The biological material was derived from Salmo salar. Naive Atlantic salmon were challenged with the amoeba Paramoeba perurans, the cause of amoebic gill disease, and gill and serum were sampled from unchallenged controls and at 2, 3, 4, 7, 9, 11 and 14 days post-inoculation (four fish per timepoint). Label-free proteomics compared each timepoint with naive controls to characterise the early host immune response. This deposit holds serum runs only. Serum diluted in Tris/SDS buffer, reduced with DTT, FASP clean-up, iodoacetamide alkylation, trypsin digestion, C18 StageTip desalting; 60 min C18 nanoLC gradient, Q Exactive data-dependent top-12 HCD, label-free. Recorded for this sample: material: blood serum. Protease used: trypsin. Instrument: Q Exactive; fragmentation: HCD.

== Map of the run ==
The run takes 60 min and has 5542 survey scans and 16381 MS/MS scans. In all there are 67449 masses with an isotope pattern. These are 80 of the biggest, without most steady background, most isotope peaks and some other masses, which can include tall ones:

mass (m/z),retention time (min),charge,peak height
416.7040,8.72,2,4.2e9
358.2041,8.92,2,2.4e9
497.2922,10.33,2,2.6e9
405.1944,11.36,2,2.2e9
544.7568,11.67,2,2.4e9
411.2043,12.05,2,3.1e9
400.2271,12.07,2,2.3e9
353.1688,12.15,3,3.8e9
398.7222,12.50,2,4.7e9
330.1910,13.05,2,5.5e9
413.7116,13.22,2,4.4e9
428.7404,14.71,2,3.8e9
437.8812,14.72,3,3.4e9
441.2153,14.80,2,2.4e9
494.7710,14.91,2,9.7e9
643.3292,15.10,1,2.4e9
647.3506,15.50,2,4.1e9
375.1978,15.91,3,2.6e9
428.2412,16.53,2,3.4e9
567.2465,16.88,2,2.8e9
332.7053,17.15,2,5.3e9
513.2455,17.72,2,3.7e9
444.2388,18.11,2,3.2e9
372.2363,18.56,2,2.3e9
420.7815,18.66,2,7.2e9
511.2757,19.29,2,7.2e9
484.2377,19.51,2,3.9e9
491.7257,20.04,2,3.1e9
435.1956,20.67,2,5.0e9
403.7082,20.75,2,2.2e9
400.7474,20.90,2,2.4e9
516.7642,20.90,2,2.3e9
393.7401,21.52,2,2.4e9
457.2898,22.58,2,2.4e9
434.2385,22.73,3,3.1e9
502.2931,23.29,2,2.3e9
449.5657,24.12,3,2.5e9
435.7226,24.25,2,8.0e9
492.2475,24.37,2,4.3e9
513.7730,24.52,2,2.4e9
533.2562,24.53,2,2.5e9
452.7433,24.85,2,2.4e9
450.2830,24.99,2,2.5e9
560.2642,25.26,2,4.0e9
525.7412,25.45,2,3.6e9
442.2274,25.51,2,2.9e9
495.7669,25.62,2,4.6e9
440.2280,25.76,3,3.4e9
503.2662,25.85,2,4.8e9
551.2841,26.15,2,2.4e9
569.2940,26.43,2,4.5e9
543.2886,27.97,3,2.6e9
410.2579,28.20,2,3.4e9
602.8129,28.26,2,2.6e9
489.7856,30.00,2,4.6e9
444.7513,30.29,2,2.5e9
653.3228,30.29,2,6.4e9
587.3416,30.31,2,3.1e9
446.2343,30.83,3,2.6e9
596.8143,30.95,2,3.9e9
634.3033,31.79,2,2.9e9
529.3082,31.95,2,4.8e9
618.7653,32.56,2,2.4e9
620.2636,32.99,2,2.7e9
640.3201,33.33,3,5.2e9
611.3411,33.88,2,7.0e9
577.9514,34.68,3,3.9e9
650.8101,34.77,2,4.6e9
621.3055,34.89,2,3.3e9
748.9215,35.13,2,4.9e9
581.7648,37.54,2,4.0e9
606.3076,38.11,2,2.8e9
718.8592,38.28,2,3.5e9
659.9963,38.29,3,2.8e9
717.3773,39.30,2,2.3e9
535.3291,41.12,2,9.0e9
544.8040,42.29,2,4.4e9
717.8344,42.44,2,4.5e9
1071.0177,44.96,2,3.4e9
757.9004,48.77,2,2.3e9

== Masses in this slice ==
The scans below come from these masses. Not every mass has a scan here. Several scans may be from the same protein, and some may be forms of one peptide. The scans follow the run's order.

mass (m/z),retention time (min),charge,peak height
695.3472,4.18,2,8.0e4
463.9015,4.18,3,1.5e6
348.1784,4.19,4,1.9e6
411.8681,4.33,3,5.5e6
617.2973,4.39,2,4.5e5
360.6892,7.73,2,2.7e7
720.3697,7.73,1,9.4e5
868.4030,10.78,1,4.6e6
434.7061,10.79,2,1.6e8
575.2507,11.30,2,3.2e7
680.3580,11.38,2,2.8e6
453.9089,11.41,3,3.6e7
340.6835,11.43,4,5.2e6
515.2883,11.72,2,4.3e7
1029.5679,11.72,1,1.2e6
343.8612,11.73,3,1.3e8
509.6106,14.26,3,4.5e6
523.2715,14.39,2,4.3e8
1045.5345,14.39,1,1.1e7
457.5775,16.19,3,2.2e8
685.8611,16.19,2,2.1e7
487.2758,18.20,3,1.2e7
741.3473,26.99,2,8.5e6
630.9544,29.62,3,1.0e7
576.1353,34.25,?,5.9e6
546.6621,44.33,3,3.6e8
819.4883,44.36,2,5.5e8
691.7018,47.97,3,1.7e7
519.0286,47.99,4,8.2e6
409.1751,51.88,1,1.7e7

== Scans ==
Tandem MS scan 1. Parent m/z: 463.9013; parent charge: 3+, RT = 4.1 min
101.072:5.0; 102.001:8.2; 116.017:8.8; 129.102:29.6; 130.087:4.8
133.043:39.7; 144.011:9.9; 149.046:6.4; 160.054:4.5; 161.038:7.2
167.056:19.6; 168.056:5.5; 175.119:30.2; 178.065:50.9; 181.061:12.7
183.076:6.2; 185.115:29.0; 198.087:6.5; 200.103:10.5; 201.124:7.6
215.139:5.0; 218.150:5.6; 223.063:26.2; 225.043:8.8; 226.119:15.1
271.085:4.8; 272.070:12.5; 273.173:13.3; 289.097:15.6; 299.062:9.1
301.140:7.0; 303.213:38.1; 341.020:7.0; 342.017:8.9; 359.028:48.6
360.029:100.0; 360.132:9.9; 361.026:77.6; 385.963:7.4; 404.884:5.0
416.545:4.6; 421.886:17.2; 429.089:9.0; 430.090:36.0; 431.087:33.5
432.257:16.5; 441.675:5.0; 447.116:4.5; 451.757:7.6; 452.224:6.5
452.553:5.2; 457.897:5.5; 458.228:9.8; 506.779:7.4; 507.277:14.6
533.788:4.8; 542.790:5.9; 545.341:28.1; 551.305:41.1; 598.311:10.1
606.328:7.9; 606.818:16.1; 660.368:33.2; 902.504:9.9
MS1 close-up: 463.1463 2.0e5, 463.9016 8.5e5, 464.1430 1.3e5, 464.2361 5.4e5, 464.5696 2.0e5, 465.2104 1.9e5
Peak labels: 101.072 immonium Q, 133.043 a1, 175.119 y1, 271.085 b2-H2O, 272.070 b2-NH3, 273.173 y4²⁺, 289.097 b2, 303.213 y2, 360.132 b3, 432.257 y3, 451.757 y7²⁺, 457.897 precursor-H2O³⁺, 458.228 precursor-NH3³⁺, 506.779 y8-H2O²⁺, 507.277 y8-NH3²⁺, 542.790 y9-NH3²⁺, 545.341 y4, 551.305 y9²⁺, 606.328 y10-H2O²⁺, 606.818 y10-NH3²⁺, 660.368 y5, 902.504 y7
Assignment: C(cam)QAQNKDLEKR
Est. probability: 99%

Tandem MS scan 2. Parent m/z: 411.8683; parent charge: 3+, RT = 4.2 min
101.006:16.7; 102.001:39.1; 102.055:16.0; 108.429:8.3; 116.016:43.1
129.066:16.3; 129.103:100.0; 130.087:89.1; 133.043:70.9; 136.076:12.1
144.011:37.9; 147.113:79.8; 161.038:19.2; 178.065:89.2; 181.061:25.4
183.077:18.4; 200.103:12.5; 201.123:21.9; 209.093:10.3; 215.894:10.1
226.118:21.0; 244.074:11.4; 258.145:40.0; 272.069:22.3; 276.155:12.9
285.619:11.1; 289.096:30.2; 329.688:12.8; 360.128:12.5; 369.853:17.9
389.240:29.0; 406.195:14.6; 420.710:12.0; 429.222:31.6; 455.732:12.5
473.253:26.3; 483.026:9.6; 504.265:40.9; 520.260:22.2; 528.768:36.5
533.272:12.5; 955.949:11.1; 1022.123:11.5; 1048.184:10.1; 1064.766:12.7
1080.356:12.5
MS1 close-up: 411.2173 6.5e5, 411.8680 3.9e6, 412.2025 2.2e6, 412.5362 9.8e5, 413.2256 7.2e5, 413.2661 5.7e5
Relative to scan 1, this peptide measures about 156.10 Da lighter. The peaks in common include scan 1's b2. Shifted by that mass, divided by the ion's charge: that scan's y2 to 147.113 (y1 here), y3 to 276.155 (y2 here), y4 to 389.240 (y3 here), y5 to 504.265 (y4 here), y9²⁺ to 473.253 (y8²⁺ here).
Peak labels: 102.055 immonium E, 129.103 y1-H2O, 130.087 y1-NH3, 133.043 a1, 147.113 y1, 200.103 internal QA, 258.145 y2-H2O, 272.069 b2-NH3, 276.155 y2, 289.096 b2, 389.240 y3, 406.195 precursor-NH3³⁺, 429.222 y7-NH3²⁺, 473.253 y8²⁺, 504.265 y4, 528.768 y9-NH3²⁺
Assignment: C(cam)QAQNKDLEK
Est. probability: 99%

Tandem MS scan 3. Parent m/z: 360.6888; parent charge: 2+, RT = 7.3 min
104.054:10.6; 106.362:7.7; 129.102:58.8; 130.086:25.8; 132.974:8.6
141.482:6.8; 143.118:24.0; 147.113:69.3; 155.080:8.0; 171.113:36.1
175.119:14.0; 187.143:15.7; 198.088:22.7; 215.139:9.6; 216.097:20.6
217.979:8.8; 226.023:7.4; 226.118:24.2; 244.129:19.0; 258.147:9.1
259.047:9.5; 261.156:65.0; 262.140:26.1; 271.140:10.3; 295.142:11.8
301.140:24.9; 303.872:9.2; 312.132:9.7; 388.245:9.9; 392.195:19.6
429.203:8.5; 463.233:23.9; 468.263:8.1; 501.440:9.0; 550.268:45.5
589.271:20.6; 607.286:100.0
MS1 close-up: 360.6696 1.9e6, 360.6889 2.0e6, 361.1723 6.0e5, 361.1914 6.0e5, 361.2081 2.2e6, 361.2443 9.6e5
Peak labels: 104.054 immonium M, 129.102 y1-H2O, 130.086 y1-NH3, 143.118 a2, 147.113 y1, 171.113 b2, 198.088 internal GSA-H2O, 216.097 internal GSA, 244.129 y2-NH3, 258.147 b3, 261.156 y2, 295.142 y6-H2O²⁺, 392.195 y3, 463.233 y4, 550.268 y5, 589.271 y6-H2O, 607.286 y6
Assignment: LGSAMNK
Est. probability: 99%

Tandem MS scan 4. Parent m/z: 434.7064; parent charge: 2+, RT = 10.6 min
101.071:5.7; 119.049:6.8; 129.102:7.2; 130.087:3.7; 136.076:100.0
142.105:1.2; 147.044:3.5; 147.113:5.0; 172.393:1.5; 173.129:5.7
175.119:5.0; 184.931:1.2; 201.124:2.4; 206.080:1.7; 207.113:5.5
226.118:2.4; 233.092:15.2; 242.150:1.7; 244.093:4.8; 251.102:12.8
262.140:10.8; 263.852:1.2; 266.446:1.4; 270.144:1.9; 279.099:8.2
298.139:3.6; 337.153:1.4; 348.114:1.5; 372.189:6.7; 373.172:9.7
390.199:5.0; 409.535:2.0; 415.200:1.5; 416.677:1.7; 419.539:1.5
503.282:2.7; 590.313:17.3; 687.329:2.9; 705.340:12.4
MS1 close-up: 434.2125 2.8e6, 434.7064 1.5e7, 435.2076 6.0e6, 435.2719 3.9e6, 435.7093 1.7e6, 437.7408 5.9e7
Peak labels: 101.071 immonium Q, 129.102 y1-H2O, 130.087 y1-NH3, 136.076 immonium Y, 147.113 y1, 173.129 internal SL-CO, 201.124 internal SL, 242.150 internal LQ, 244.093 internal QD, 251.102 a2, 262.140 y2, 279.099 b2, 348.114 b3-H2O, 372.189 y3-H2O, 373.172 y3-NH3, 390.199 y3, 503.282 y4, 590.313 y5, 687.329 y6-H2O, 705.340 y6
Assignment: YDSLQDK
Est. probability: 99%

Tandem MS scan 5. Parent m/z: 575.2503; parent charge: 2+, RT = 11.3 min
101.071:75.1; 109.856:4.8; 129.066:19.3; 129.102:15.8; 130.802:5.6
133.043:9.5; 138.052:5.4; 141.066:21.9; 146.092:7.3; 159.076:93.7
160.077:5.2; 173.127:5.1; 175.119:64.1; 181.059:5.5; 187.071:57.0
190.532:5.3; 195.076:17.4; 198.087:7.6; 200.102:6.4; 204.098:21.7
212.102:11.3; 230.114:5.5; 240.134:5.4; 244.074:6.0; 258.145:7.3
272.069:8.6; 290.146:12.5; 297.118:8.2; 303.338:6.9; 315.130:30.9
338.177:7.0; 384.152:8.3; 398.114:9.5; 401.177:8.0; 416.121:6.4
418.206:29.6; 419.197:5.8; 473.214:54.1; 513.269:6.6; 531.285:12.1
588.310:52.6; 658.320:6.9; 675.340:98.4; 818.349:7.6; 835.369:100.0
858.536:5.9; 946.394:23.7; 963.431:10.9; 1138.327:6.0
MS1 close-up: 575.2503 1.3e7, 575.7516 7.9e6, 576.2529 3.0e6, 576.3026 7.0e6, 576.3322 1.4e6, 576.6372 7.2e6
Peak labels: 101.071 immonium Q, 133.043 immonium C(cam), 159.076 a2, 160.077 a2 isotope, 175.119 y1, 187.071 b2, 200.102 internal AQ, 240.134 internal SGL-H2O, 258.145 internal SGL, 290.146 y2, 297.118 b3-H2O, 315.130 b3, 338.177 y6²⁺, 401.177 y3-NH3, 418.206 y3, 473.214 y8-H2O²⁺, 531.285 y4, 588.310 y5, 658.320 y6-NH3, 675.340 y6, 818.349 y7-NH3, 835.369 y7, 963.431 y8
Assignment: DAQC(cam)SGLQDR
Est. probability: 99%

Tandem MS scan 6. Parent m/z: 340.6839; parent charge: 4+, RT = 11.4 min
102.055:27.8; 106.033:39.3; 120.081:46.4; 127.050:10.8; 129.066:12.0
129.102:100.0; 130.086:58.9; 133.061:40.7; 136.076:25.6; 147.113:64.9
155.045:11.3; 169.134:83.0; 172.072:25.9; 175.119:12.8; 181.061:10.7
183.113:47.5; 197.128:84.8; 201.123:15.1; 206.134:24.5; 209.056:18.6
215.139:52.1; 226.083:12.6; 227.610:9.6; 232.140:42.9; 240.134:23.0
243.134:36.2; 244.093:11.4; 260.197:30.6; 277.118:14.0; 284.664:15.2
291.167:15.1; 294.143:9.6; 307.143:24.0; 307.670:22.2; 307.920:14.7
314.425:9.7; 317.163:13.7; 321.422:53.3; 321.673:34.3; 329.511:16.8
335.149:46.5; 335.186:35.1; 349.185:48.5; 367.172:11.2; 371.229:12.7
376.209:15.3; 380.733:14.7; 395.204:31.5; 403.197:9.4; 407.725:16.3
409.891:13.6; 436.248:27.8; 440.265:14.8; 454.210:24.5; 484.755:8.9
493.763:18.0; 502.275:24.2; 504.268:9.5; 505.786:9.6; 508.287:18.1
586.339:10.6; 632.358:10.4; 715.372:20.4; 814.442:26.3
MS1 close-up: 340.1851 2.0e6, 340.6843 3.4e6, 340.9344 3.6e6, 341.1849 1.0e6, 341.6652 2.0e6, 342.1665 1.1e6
Peak labels: 102.055 immonium E, 129.102 y1-H2O, 130.086 y1-NH3, 147.113 y1, 226.083 b2-H2O, 244.093 b2, 260.197 y2, 335.186 y8³⁺, 371.229 y3-H2O, 380.733 y6²⁺, 436.248 y7-H2O²⁺, 493.763 y8-NH3²⁺, 502.275 y8²⁺, 504.268 y4, 632.358 y5
Assignment: DQLNEKKDELK
Est. probability: 99%

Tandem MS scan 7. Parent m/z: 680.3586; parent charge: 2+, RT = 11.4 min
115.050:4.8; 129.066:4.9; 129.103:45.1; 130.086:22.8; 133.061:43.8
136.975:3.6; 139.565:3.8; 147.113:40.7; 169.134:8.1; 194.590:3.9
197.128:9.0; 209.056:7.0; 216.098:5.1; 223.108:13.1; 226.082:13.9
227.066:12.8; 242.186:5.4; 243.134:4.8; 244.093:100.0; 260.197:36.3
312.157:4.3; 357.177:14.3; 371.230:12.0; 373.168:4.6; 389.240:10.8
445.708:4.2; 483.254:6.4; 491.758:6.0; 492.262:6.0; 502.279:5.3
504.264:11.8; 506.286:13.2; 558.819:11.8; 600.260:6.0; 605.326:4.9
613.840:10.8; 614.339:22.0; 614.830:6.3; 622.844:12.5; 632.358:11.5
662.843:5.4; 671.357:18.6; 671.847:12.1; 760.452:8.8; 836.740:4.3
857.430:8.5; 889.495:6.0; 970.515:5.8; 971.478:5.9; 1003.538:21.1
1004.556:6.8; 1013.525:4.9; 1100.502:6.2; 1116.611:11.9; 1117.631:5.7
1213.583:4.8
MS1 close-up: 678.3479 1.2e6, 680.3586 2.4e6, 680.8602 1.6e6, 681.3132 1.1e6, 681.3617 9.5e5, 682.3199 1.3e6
Same neutral mass as scan 6, at another charge and at about the same time. Shared peaks include that scan's b2, y1, y2, y4, y5 and y8²⁺.
Peak labels: 129.103 y1-H2O, 130.086 y1-NH3, 147.113 y1, 216.098 a2, 226.082 b2-H2O, 227.066 b2-NH3, 242.186 y2-H2O, 243.134 internal EL, 244.093 b2, 260.197 y2, 357.177 b3, 371.230 y3-H2O, 373.168 internal KDE, 389.240 y3, 502.279 y8²⁺, 504.264 y4, 558.819 y9²⁺, 600.260 b5, 613.840 y10-H2O²⁺, 614.339 y5-H2O, 622.844 y10²⁺, 632.358 y5, 671.357 precursor-H2O²⁺, 671.847 precursor-NH3²⁺, 760.452 y6, 889.495 y7, 971.478 b8, 1003.538 y8, 1100.502 b9, 1116.611 y9, 1213.583 b10
Assignment: DQLNEKKDELK
Est. probability: 99%

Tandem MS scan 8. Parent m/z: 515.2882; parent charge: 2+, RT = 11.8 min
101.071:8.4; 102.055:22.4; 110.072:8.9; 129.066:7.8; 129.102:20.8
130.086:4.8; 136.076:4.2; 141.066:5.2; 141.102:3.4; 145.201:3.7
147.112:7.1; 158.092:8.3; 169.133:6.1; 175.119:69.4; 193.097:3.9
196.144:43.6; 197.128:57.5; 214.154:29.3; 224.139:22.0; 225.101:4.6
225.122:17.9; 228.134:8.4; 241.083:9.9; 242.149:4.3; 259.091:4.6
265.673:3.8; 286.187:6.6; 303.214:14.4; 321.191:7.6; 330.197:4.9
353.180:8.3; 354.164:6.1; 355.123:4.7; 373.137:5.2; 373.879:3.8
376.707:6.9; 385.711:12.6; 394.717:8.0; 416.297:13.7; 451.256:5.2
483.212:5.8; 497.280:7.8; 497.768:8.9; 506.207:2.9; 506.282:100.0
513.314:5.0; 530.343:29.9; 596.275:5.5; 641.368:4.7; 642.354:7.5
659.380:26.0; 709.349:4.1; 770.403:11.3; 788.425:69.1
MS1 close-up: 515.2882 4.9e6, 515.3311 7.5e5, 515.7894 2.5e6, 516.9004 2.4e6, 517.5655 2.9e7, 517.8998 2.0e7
Peak labels: 101.071 a1, 102.055 immonium E, 158.092 y1-NH3, 175.119 y1, 214.154 a2, 224.139 b2-H2O, 225.122 b2-NH3, 228.134 internal NI, 241.083 internal EE-H2O, 242.149 b2, 259.091 internal EE, 265.673 y4²⁺, 286.187 y2-NH3, 303.214 y2, 321.191 y5-H2O²⁺, 330.197 y5²⁺, 353.180 b3-H2O, 354.164 b3-NH3, 355.123 internal EEN-H2O, 373.137 internal EEN, 385.711 y6-H2O²⁺, 394.717 y6²⁺, 416.297 y3, 451.256 y7²⁺, 483.212 b4-NH3, 506.282 precursor-H2O²⁺, 513.314 y4-NH3, 530.343 y4, 596.275 b5-H2O, 641.368 y5-H2O, 642.354 y5-NH3, 659.380 y5, 709.349 b6-H2O, 770.403 y6-H2O, 788.425 y6
Assignment: QLEENIKR
Est. probability: 99%

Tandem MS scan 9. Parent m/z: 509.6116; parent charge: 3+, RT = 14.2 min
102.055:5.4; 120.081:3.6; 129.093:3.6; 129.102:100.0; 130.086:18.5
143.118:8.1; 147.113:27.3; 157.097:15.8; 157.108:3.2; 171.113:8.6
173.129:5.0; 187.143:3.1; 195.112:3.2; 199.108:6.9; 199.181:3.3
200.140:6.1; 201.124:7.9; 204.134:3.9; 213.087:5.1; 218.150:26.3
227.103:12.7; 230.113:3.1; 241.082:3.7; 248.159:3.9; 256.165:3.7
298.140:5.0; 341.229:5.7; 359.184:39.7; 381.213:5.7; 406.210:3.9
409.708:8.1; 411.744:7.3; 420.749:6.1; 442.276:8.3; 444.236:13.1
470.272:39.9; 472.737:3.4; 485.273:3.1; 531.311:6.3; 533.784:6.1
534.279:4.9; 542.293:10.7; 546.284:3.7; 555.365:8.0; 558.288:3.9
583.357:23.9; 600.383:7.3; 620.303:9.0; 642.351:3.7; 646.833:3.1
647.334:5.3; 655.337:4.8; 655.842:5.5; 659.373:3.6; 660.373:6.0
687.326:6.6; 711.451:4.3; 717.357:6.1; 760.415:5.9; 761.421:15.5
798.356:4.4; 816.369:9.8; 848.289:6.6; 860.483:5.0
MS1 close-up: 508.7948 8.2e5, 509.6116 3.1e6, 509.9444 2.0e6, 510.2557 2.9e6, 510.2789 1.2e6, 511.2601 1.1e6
Peak labels: 102.055 immonium E, 129.102 y1-H2O, 130.086 y1-NH3, 147.113 y1, 200.140 y2-H2O, 201.124 y2-NH3, 218.150 y2, 298.140 internal PEA, 341.229 b3, 411.744 b7-H2O²⁺, 420.749 b7²⁺, 442.276 a4, 470.272 b4, 472.737 y8²⁺, 485.273 b8²⁺, 533.784 b9-NH3²⁺, 542.293 b9²⁺, 555.365 a5, 558.288 y5, 583.357 b5, 646.833 b11-NH3²⁺, 655.337 b11²⁺, 655.842 b11²⁺ isotope, 687.326 y6, 711.451 b6, 798.356 y7-H2O, 816.369 y7
Assignment: RIAELKEENPEAK
Est. probability: 99%

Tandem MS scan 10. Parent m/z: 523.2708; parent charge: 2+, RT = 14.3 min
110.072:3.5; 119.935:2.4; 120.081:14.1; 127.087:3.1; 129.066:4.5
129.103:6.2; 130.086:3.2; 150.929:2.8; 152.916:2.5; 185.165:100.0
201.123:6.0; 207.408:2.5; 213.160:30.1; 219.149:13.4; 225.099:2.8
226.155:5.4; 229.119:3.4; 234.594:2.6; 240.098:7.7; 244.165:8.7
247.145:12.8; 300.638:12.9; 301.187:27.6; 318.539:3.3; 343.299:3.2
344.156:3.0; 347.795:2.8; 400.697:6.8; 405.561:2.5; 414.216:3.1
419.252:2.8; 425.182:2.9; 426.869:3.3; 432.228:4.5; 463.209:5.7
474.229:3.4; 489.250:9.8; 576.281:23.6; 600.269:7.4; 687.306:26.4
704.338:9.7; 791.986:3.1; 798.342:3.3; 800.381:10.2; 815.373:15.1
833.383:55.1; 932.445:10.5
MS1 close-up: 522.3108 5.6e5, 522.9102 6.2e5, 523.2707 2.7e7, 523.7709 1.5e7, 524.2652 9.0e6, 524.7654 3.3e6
Peak labels: 129.103 y1-H2O, 130.086 y1-NH3, 185.165 a2, 201.123 internal VE-CO, 213.160 b2, 226.155 y2-H2O, 229.119 internal VE, 244.165 y2, 301.187 y3, 414.216 y4-H2O, 432.228 y4, 489.250 y5, 576.281 y6, 704.338 y7, 815.373 y8-H2O, 833.383 y8, 932.445 y9
Assignment: LVEQSGMGPK
Est. probability: 99%

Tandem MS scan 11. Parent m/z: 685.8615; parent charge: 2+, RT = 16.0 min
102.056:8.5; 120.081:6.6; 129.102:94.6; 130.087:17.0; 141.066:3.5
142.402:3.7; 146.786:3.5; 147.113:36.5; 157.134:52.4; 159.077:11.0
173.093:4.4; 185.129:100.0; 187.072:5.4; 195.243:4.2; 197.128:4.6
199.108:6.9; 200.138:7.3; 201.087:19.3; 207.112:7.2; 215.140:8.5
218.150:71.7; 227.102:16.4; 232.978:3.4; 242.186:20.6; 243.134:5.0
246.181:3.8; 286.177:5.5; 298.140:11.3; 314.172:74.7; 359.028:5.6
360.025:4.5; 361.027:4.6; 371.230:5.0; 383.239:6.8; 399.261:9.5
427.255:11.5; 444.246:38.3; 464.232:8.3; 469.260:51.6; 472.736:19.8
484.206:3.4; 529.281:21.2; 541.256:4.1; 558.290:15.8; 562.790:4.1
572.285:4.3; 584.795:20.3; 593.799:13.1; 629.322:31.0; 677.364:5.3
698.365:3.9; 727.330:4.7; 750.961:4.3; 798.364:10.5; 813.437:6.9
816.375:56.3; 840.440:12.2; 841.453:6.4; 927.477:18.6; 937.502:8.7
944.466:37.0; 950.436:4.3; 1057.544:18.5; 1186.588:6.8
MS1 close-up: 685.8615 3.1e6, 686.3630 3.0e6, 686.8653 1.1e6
Relative to scan 9, this peptide measures about 156.10 Da lighter. Recurring here: scan 9's y1, y2, y5, y7 and y8²⁺. Moved by the same mass: that scan's b3 to 185.129 (b2 here), b4 to 314.172 (b3 here), b5 to 427.255 (b4 here).
Peak labels: 102.056 immonium E, 129.102 y1-H2O, 130.087 y1-NH3, 147.113 y1, 157.134 a2, 173.093 internal AE-CO, 185.129 b2, 199.108 internal PE-CO, 200.138 y2-H2O, 201.087 internal AE, 215.140 internal EL-CO, 218.150 y2, 227.102 internal PE, 242.186 internal LK, 243.134 internal EL, 286.177 a3, 298.140 internal PEA, 314.172 b3, 371.230 internal ELK, 399.261 a4, 427.255 b4, 444.246 y4, 472.736 y8²⁺, 529.281 y9²⁺, 541.256 y5-NH3, 558.290 y5, 584.795 y10-H2O²⁺, 593.799 y10²⁺, 629.322 y11²⁺, 798.364 y7-H2O, 813.437 b7, 816.375 y7, 927.477 b8, 944.466 y8, 1057.544 y9, 1186.588 y10
Assignment: IAELKEENPEAK
Est. probability: 99%

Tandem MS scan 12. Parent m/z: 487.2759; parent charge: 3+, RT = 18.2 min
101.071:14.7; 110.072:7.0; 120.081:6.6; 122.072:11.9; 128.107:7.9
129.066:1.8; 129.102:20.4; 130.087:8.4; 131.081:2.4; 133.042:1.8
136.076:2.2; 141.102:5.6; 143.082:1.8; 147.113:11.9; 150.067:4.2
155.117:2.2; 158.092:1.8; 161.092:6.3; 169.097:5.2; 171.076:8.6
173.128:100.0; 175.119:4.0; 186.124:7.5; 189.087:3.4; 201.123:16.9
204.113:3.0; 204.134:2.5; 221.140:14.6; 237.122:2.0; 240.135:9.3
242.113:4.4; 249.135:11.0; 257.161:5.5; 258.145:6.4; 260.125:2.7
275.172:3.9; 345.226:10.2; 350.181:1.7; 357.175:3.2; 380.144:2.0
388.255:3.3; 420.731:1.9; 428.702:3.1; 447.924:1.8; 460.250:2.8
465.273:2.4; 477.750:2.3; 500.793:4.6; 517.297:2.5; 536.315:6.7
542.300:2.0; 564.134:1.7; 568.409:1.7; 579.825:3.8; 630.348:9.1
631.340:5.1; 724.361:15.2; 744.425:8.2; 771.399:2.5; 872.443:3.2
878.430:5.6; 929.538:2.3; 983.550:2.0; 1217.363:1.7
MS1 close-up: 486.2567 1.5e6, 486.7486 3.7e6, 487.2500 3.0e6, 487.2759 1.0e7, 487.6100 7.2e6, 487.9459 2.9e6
Peak labels: 101.071 immonium Q, 129.102 y1-H2O, 130.087 y1-NH3, 143.082 internal AA, 147.113 y1, 161.092 internal TS-CO, 171.076 internal TS-H2O, 173.128 a2, 189.087 internal TS, 201.123 b2, 242.113 internal TSA-H2O, 257.161 y2-H2O, 258.145 y2-NH3, 260.125 internal TSA, 275.172 y2, 357.175 internal INE, 388.255 y3, 465.273 y7²⁺, 500.793 y8²⁺, 517.297 y4, 536.315 y9²⁺, 579.825 y10²⁺, 630.348 y11²⁺, 631.340 y5, 744.425 y6, 929.538 y7, 983.550 y8-NH3
Assignment: TVTSAAK(cam)INELQK
Est. probability: 90%

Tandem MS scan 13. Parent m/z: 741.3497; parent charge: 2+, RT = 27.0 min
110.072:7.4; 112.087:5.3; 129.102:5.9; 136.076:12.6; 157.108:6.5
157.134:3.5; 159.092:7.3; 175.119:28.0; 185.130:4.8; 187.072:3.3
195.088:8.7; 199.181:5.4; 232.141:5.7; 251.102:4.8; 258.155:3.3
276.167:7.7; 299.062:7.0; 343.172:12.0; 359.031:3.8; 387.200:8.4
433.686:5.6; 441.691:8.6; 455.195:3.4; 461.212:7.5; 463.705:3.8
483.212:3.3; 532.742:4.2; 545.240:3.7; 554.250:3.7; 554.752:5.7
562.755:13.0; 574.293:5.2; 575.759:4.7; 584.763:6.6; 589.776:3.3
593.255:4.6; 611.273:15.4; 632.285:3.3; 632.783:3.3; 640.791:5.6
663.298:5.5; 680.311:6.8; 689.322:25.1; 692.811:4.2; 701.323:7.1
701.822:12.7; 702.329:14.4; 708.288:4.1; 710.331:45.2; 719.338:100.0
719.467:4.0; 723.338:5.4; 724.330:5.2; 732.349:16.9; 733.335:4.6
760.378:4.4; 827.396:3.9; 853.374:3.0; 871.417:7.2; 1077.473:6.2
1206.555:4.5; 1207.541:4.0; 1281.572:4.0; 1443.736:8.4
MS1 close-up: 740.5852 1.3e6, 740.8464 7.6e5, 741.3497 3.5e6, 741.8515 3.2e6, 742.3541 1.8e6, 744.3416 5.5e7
Peak labels: none made
Assignment: no confident match

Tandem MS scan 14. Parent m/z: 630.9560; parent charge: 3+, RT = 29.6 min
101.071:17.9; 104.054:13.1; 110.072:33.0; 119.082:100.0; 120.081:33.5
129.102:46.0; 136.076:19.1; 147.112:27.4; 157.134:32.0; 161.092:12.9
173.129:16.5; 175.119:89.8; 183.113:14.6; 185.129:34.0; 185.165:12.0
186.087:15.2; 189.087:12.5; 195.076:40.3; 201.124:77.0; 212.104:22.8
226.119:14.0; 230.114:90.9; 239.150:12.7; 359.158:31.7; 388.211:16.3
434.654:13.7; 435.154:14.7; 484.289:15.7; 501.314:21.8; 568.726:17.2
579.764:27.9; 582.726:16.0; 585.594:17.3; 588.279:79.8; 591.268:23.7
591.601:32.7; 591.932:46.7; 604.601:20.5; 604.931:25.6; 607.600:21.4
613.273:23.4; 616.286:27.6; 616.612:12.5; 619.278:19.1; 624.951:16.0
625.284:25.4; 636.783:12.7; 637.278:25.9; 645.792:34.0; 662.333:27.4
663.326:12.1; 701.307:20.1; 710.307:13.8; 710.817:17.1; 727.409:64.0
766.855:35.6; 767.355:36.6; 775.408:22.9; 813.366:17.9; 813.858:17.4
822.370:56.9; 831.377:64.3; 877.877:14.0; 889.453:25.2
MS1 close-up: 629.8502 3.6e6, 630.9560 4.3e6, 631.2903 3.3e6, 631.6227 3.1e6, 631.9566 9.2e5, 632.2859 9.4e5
Peak labels: 101.071 immonium Q, 175.119 y1, 212.104 b2-H2O, 230.114 b2, 359.158 b3, 484.289 y4-NH3, 501.314 y4, 624.951 precursor-H2O³⁺, 625.284 precursor-NH3³⁺, 636.783 y11-H2O²⁺, 637.278 y11-NH3²⁺, 645.792 y11²⁺, 701.307 y12-H2O²⁺, 710.307 y12²⁺, 727.409 y6, 766.855 y13²⁺, 767.355 y13²⁺ isotope, 822.370 y14-H2O²⁺, 831.377 y14²⁺
Assignment: TQELEDNAPQPENVLR, carrying a calcium ion in place of two protons (+37.947 Da) at an undetermined site
Est. probability: 40%

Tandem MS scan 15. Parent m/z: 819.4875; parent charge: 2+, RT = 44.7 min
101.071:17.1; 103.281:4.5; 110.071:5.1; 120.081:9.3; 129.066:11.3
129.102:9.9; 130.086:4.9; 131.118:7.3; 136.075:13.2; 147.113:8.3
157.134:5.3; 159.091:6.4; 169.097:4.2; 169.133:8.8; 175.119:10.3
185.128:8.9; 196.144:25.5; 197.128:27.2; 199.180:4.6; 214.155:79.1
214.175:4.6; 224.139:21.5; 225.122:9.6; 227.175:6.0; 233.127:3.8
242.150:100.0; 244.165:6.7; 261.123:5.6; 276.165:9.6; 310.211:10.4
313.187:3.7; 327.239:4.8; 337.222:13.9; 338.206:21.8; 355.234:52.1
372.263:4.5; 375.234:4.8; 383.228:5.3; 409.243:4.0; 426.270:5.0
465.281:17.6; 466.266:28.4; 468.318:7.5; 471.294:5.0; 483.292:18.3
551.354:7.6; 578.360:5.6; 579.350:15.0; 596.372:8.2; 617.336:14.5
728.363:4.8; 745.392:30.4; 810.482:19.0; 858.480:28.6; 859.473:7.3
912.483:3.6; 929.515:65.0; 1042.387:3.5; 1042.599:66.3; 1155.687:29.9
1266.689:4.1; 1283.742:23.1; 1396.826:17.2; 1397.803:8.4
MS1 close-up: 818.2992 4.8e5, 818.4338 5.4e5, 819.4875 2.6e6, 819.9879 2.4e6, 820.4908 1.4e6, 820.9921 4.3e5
Peak labels: 101.071 a1, 157.134 internal IA-CO, 175.119 y1, 185.128 internal IA, 199.180 internal IL-CO, 214.155 a2, 224.139 b2-H2O, 225.122 b2-NH3, 227.175 internal IL, 242.150 b2, 276.165 y2, 313.187 internal ALQ, 327.239 a3, 337.222 b3-H2O, 338.206 b3-NH3, 355.234 b3, 375.234 y3, 426.270 internal QIIA, 465.281 b4-H2O, 466.266 b4-NH3, 468.318 internal ILQI, 483.292 b4, 578.360 b5-H2O, 579.350 b5-NH3, 596.372 b5, 617.336 y5, 728.363 y6-NH3, 745.392 y6, 810.482 precursor-H2O²⁺, 858.480 y7, 912.483 y8-NH3, 929.515 y8, 1042.599 y9, 1155.687 y10, 1283.742 y11, 1396.826 y12
Assignment: QILQIIALQNQVTR
Est. probability: 99%

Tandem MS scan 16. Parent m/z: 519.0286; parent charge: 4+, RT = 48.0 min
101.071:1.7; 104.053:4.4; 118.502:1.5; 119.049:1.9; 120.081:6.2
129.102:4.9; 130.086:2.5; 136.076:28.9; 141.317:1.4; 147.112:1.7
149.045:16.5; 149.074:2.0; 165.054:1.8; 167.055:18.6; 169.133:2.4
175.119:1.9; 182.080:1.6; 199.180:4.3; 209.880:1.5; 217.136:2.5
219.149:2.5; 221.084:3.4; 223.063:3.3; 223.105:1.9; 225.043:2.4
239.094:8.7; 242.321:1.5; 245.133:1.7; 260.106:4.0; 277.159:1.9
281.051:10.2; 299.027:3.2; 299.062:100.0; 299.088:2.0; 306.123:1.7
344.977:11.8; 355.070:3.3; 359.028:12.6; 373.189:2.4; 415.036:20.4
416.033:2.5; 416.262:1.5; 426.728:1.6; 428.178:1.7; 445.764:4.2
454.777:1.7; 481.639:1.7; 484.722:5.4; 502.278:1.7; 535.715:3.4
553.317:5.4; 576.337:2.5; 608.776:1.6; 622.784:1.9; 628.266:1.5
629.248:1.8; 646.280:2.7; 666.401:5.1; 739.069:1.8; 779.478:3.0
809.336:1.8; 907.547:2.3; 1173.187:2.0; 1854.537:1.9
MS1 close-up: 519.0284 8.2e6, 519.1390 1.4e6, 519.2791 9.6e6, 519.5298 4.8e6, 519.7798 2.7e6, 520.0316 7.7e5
Peak labels: 101.071 immonium Q, 104.053 immonium M, 136.076 immonium Y, 175.119 y1, 223.105 b4²⁺, 277.159 y4²⁺, 416.262 y3, 428.178 b4-NH3, 445.764 y7-NH3²⁺, 553.317 y4, 576.337 y9²⁺, 628.266 b6-H2O, 629.248 b6-NH3, 646.280 b6, 666.401 y5, 779.478 y6, 809.336 b7, 907.547 y7
Assignment: KDSNNSYLIMQILHLQR
Est. probability: 99%

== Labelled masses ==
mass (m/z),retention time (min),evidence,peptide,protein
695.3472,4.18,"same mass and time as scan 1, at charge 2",C(cam)QAQNKDLEKR,Leucine-rich repeat-containing protein DDB_G0290503 isoform X1 (A0ABM3CUI0)
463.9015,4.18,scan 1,C(cam)QAQNKDLEKR,Leucine-rich repeat-containing protein DDB_G0290503 isoform X1 (A0ABM3CUI0)
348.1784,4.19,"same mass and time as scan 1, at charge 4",C(cam)QAQNKDLEKR,Leucine-rich repeat-containing protein DDB_G0290503 isoform X1 (A0ABM3CUI0)
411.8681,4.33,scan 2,C(cam)QAQNKDLEK,Leucine-rich repeat-containing protein DDB_G0290503 isoform X1 (A0ABM3CUI0)
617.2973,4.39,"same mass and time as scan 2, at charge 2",C(cam)QAQNKDLEK,Leucine-rich repeat-containing protein DDB_G0290503 isoform X1 (A0ABM3CUI0)
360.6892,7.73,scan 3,LGSAMNK,Leucine-rich repeat-containing protein DDB_G0290503 isoform X1 (A0ABM3CUI0)
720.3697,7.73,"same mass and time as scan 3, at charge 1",LGSAMNK,Leucine-rich repeat-containing protein DDB_G0290503 isoform X1 (A0ABM3CUI0)
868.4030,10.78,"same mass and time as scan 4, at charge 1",YDSLQDK,Leucine-rich repeat-containing protein DDB_G0290503 isoform X1 (A0ABM3CUI0)
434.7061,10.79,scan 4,YDSLQDK,Leucine-rich repeat-containing protein DDB_G0290503 isoform X1 (A0ABM3CUI0)
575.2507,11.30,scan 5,DAQC(cam)SGLQDR,Leucine-rich repeat-containing protein DDB_G0290503 isoform X1 (A0ABM3CUI0)
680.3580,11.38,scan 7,DQLNEKKDELK,Leucine-rich repeat-containing protein DDB_G0290503 isoform X1 (A0ABM3CUI0)
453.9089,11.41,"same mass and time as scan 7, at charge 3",DQLNEKKDELK,Leucine-rich repeat-containing protein DDB_G0290503 isoform X1 (A0ABM3CUI0)
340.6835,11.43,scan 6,DQLNEKKDELK,Leucine-rich repeat-containing protein DDB_G0290503 isoform X1 (A0ABM3CUI0)
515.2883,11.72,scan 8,QLEENIKR,Leucine-rich repeat-containing protein DDB_G0290503 isoform X1 (A0ABM3CUI0)
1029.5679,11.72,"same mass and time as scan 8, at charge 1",QLEENIKR,Leucine-rich repeat-containing protein DDB_G0290503 isoform X1 (A0ABM3CUI0)
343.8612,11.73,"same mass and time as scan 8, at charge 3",QLEENIKR,Leucine-rich repeat-containing protein DDB_G0290503 isoform X1 (A0ABM3CUI0)
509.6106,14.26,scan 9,RIAELKEENPEAK,Leucine-rich repeat-containing protein DDB_G0290503 isoform X1 (A0ABM3CUI0)
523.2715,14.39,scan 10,LVEQSGMGPK,Leucine-rich repeat-containing protein DDB_G0290503 isoform X1 (A0ABM3CUI0)
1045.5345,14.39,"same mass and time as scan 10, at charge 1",LVEQSGMGPK,Leucine-rich repeat-containing protein DDB_G0290503 isoform X1 (A0ABM3CUI0)
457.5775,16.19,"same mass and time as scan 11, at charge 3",IAELKEENPEAK,Leucine-rich repeat-containing protein DDB_G0290503 isoform X1 (A0ABM3CUI0)
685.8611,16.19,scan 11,IAELKEENPEAK,Leucine-rich repeat-containing protein DDB_G0290503 isoform X1 (A0ABM3CUI0)
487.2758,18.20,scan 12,TVTSAAK(cam)INELQK,Leucine-rich repeat-containing protein DDB_G0290503 isoform X1 (A0ABM3CUI0)
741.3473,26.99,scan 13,unlabelled,-
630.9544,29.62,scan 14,"TQELEDNAPQPENVLR and a calcium ion in place of two protons (+37.947 Da), position not fixed by the fragments (only a guess)","Leucine-rich repeat-containing protein DDB_G0290503 isoform X1 (A0ABM3CUI0), if the peptide is right"
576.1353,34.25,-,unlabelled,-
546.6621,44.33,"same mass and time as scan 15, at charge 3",QILQIIALQNQVTR,Leucine-rich repeat-containing protein DDB_G0290503 isoform X1 (A0ABM3CUI0)
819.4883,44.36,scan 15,QILQIIALQNQVTR,Leucine-rich repeat-containing protein DDB_G0290503 isoform X1 (A0ABM3CUI0)
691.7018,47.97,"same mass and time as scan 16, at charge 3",KDSNNSYLIMQILHLQR,Leucine-rich repeat-containing protein DDB_G0290503 isoform X1 (A0ABM3CUI0)
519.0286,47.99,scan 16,KDSNNSYLIMQILHLQR,Leucine-rich repeat-containing protein DDB_G0290503 isoform X1 (A0ABM3CUI0)
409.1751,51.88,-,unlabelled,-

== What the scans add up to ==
- Scans 1, 2, 3, 4, 5, 6, 7, 8, 9, 10, 11, 12, 15 and 16: 13 peptides of Leucine-rich repeat-containing protein DDB_G0290503 isoform X1 (LOC106569441, A0ABM3CUI0). These scans cover residues 640-649, 663-675, 689-696, 700-716, 753-763, 768-791, 820-832, 908-921 and 949-959 of its 2322 residues. Scan 14 may belong here too.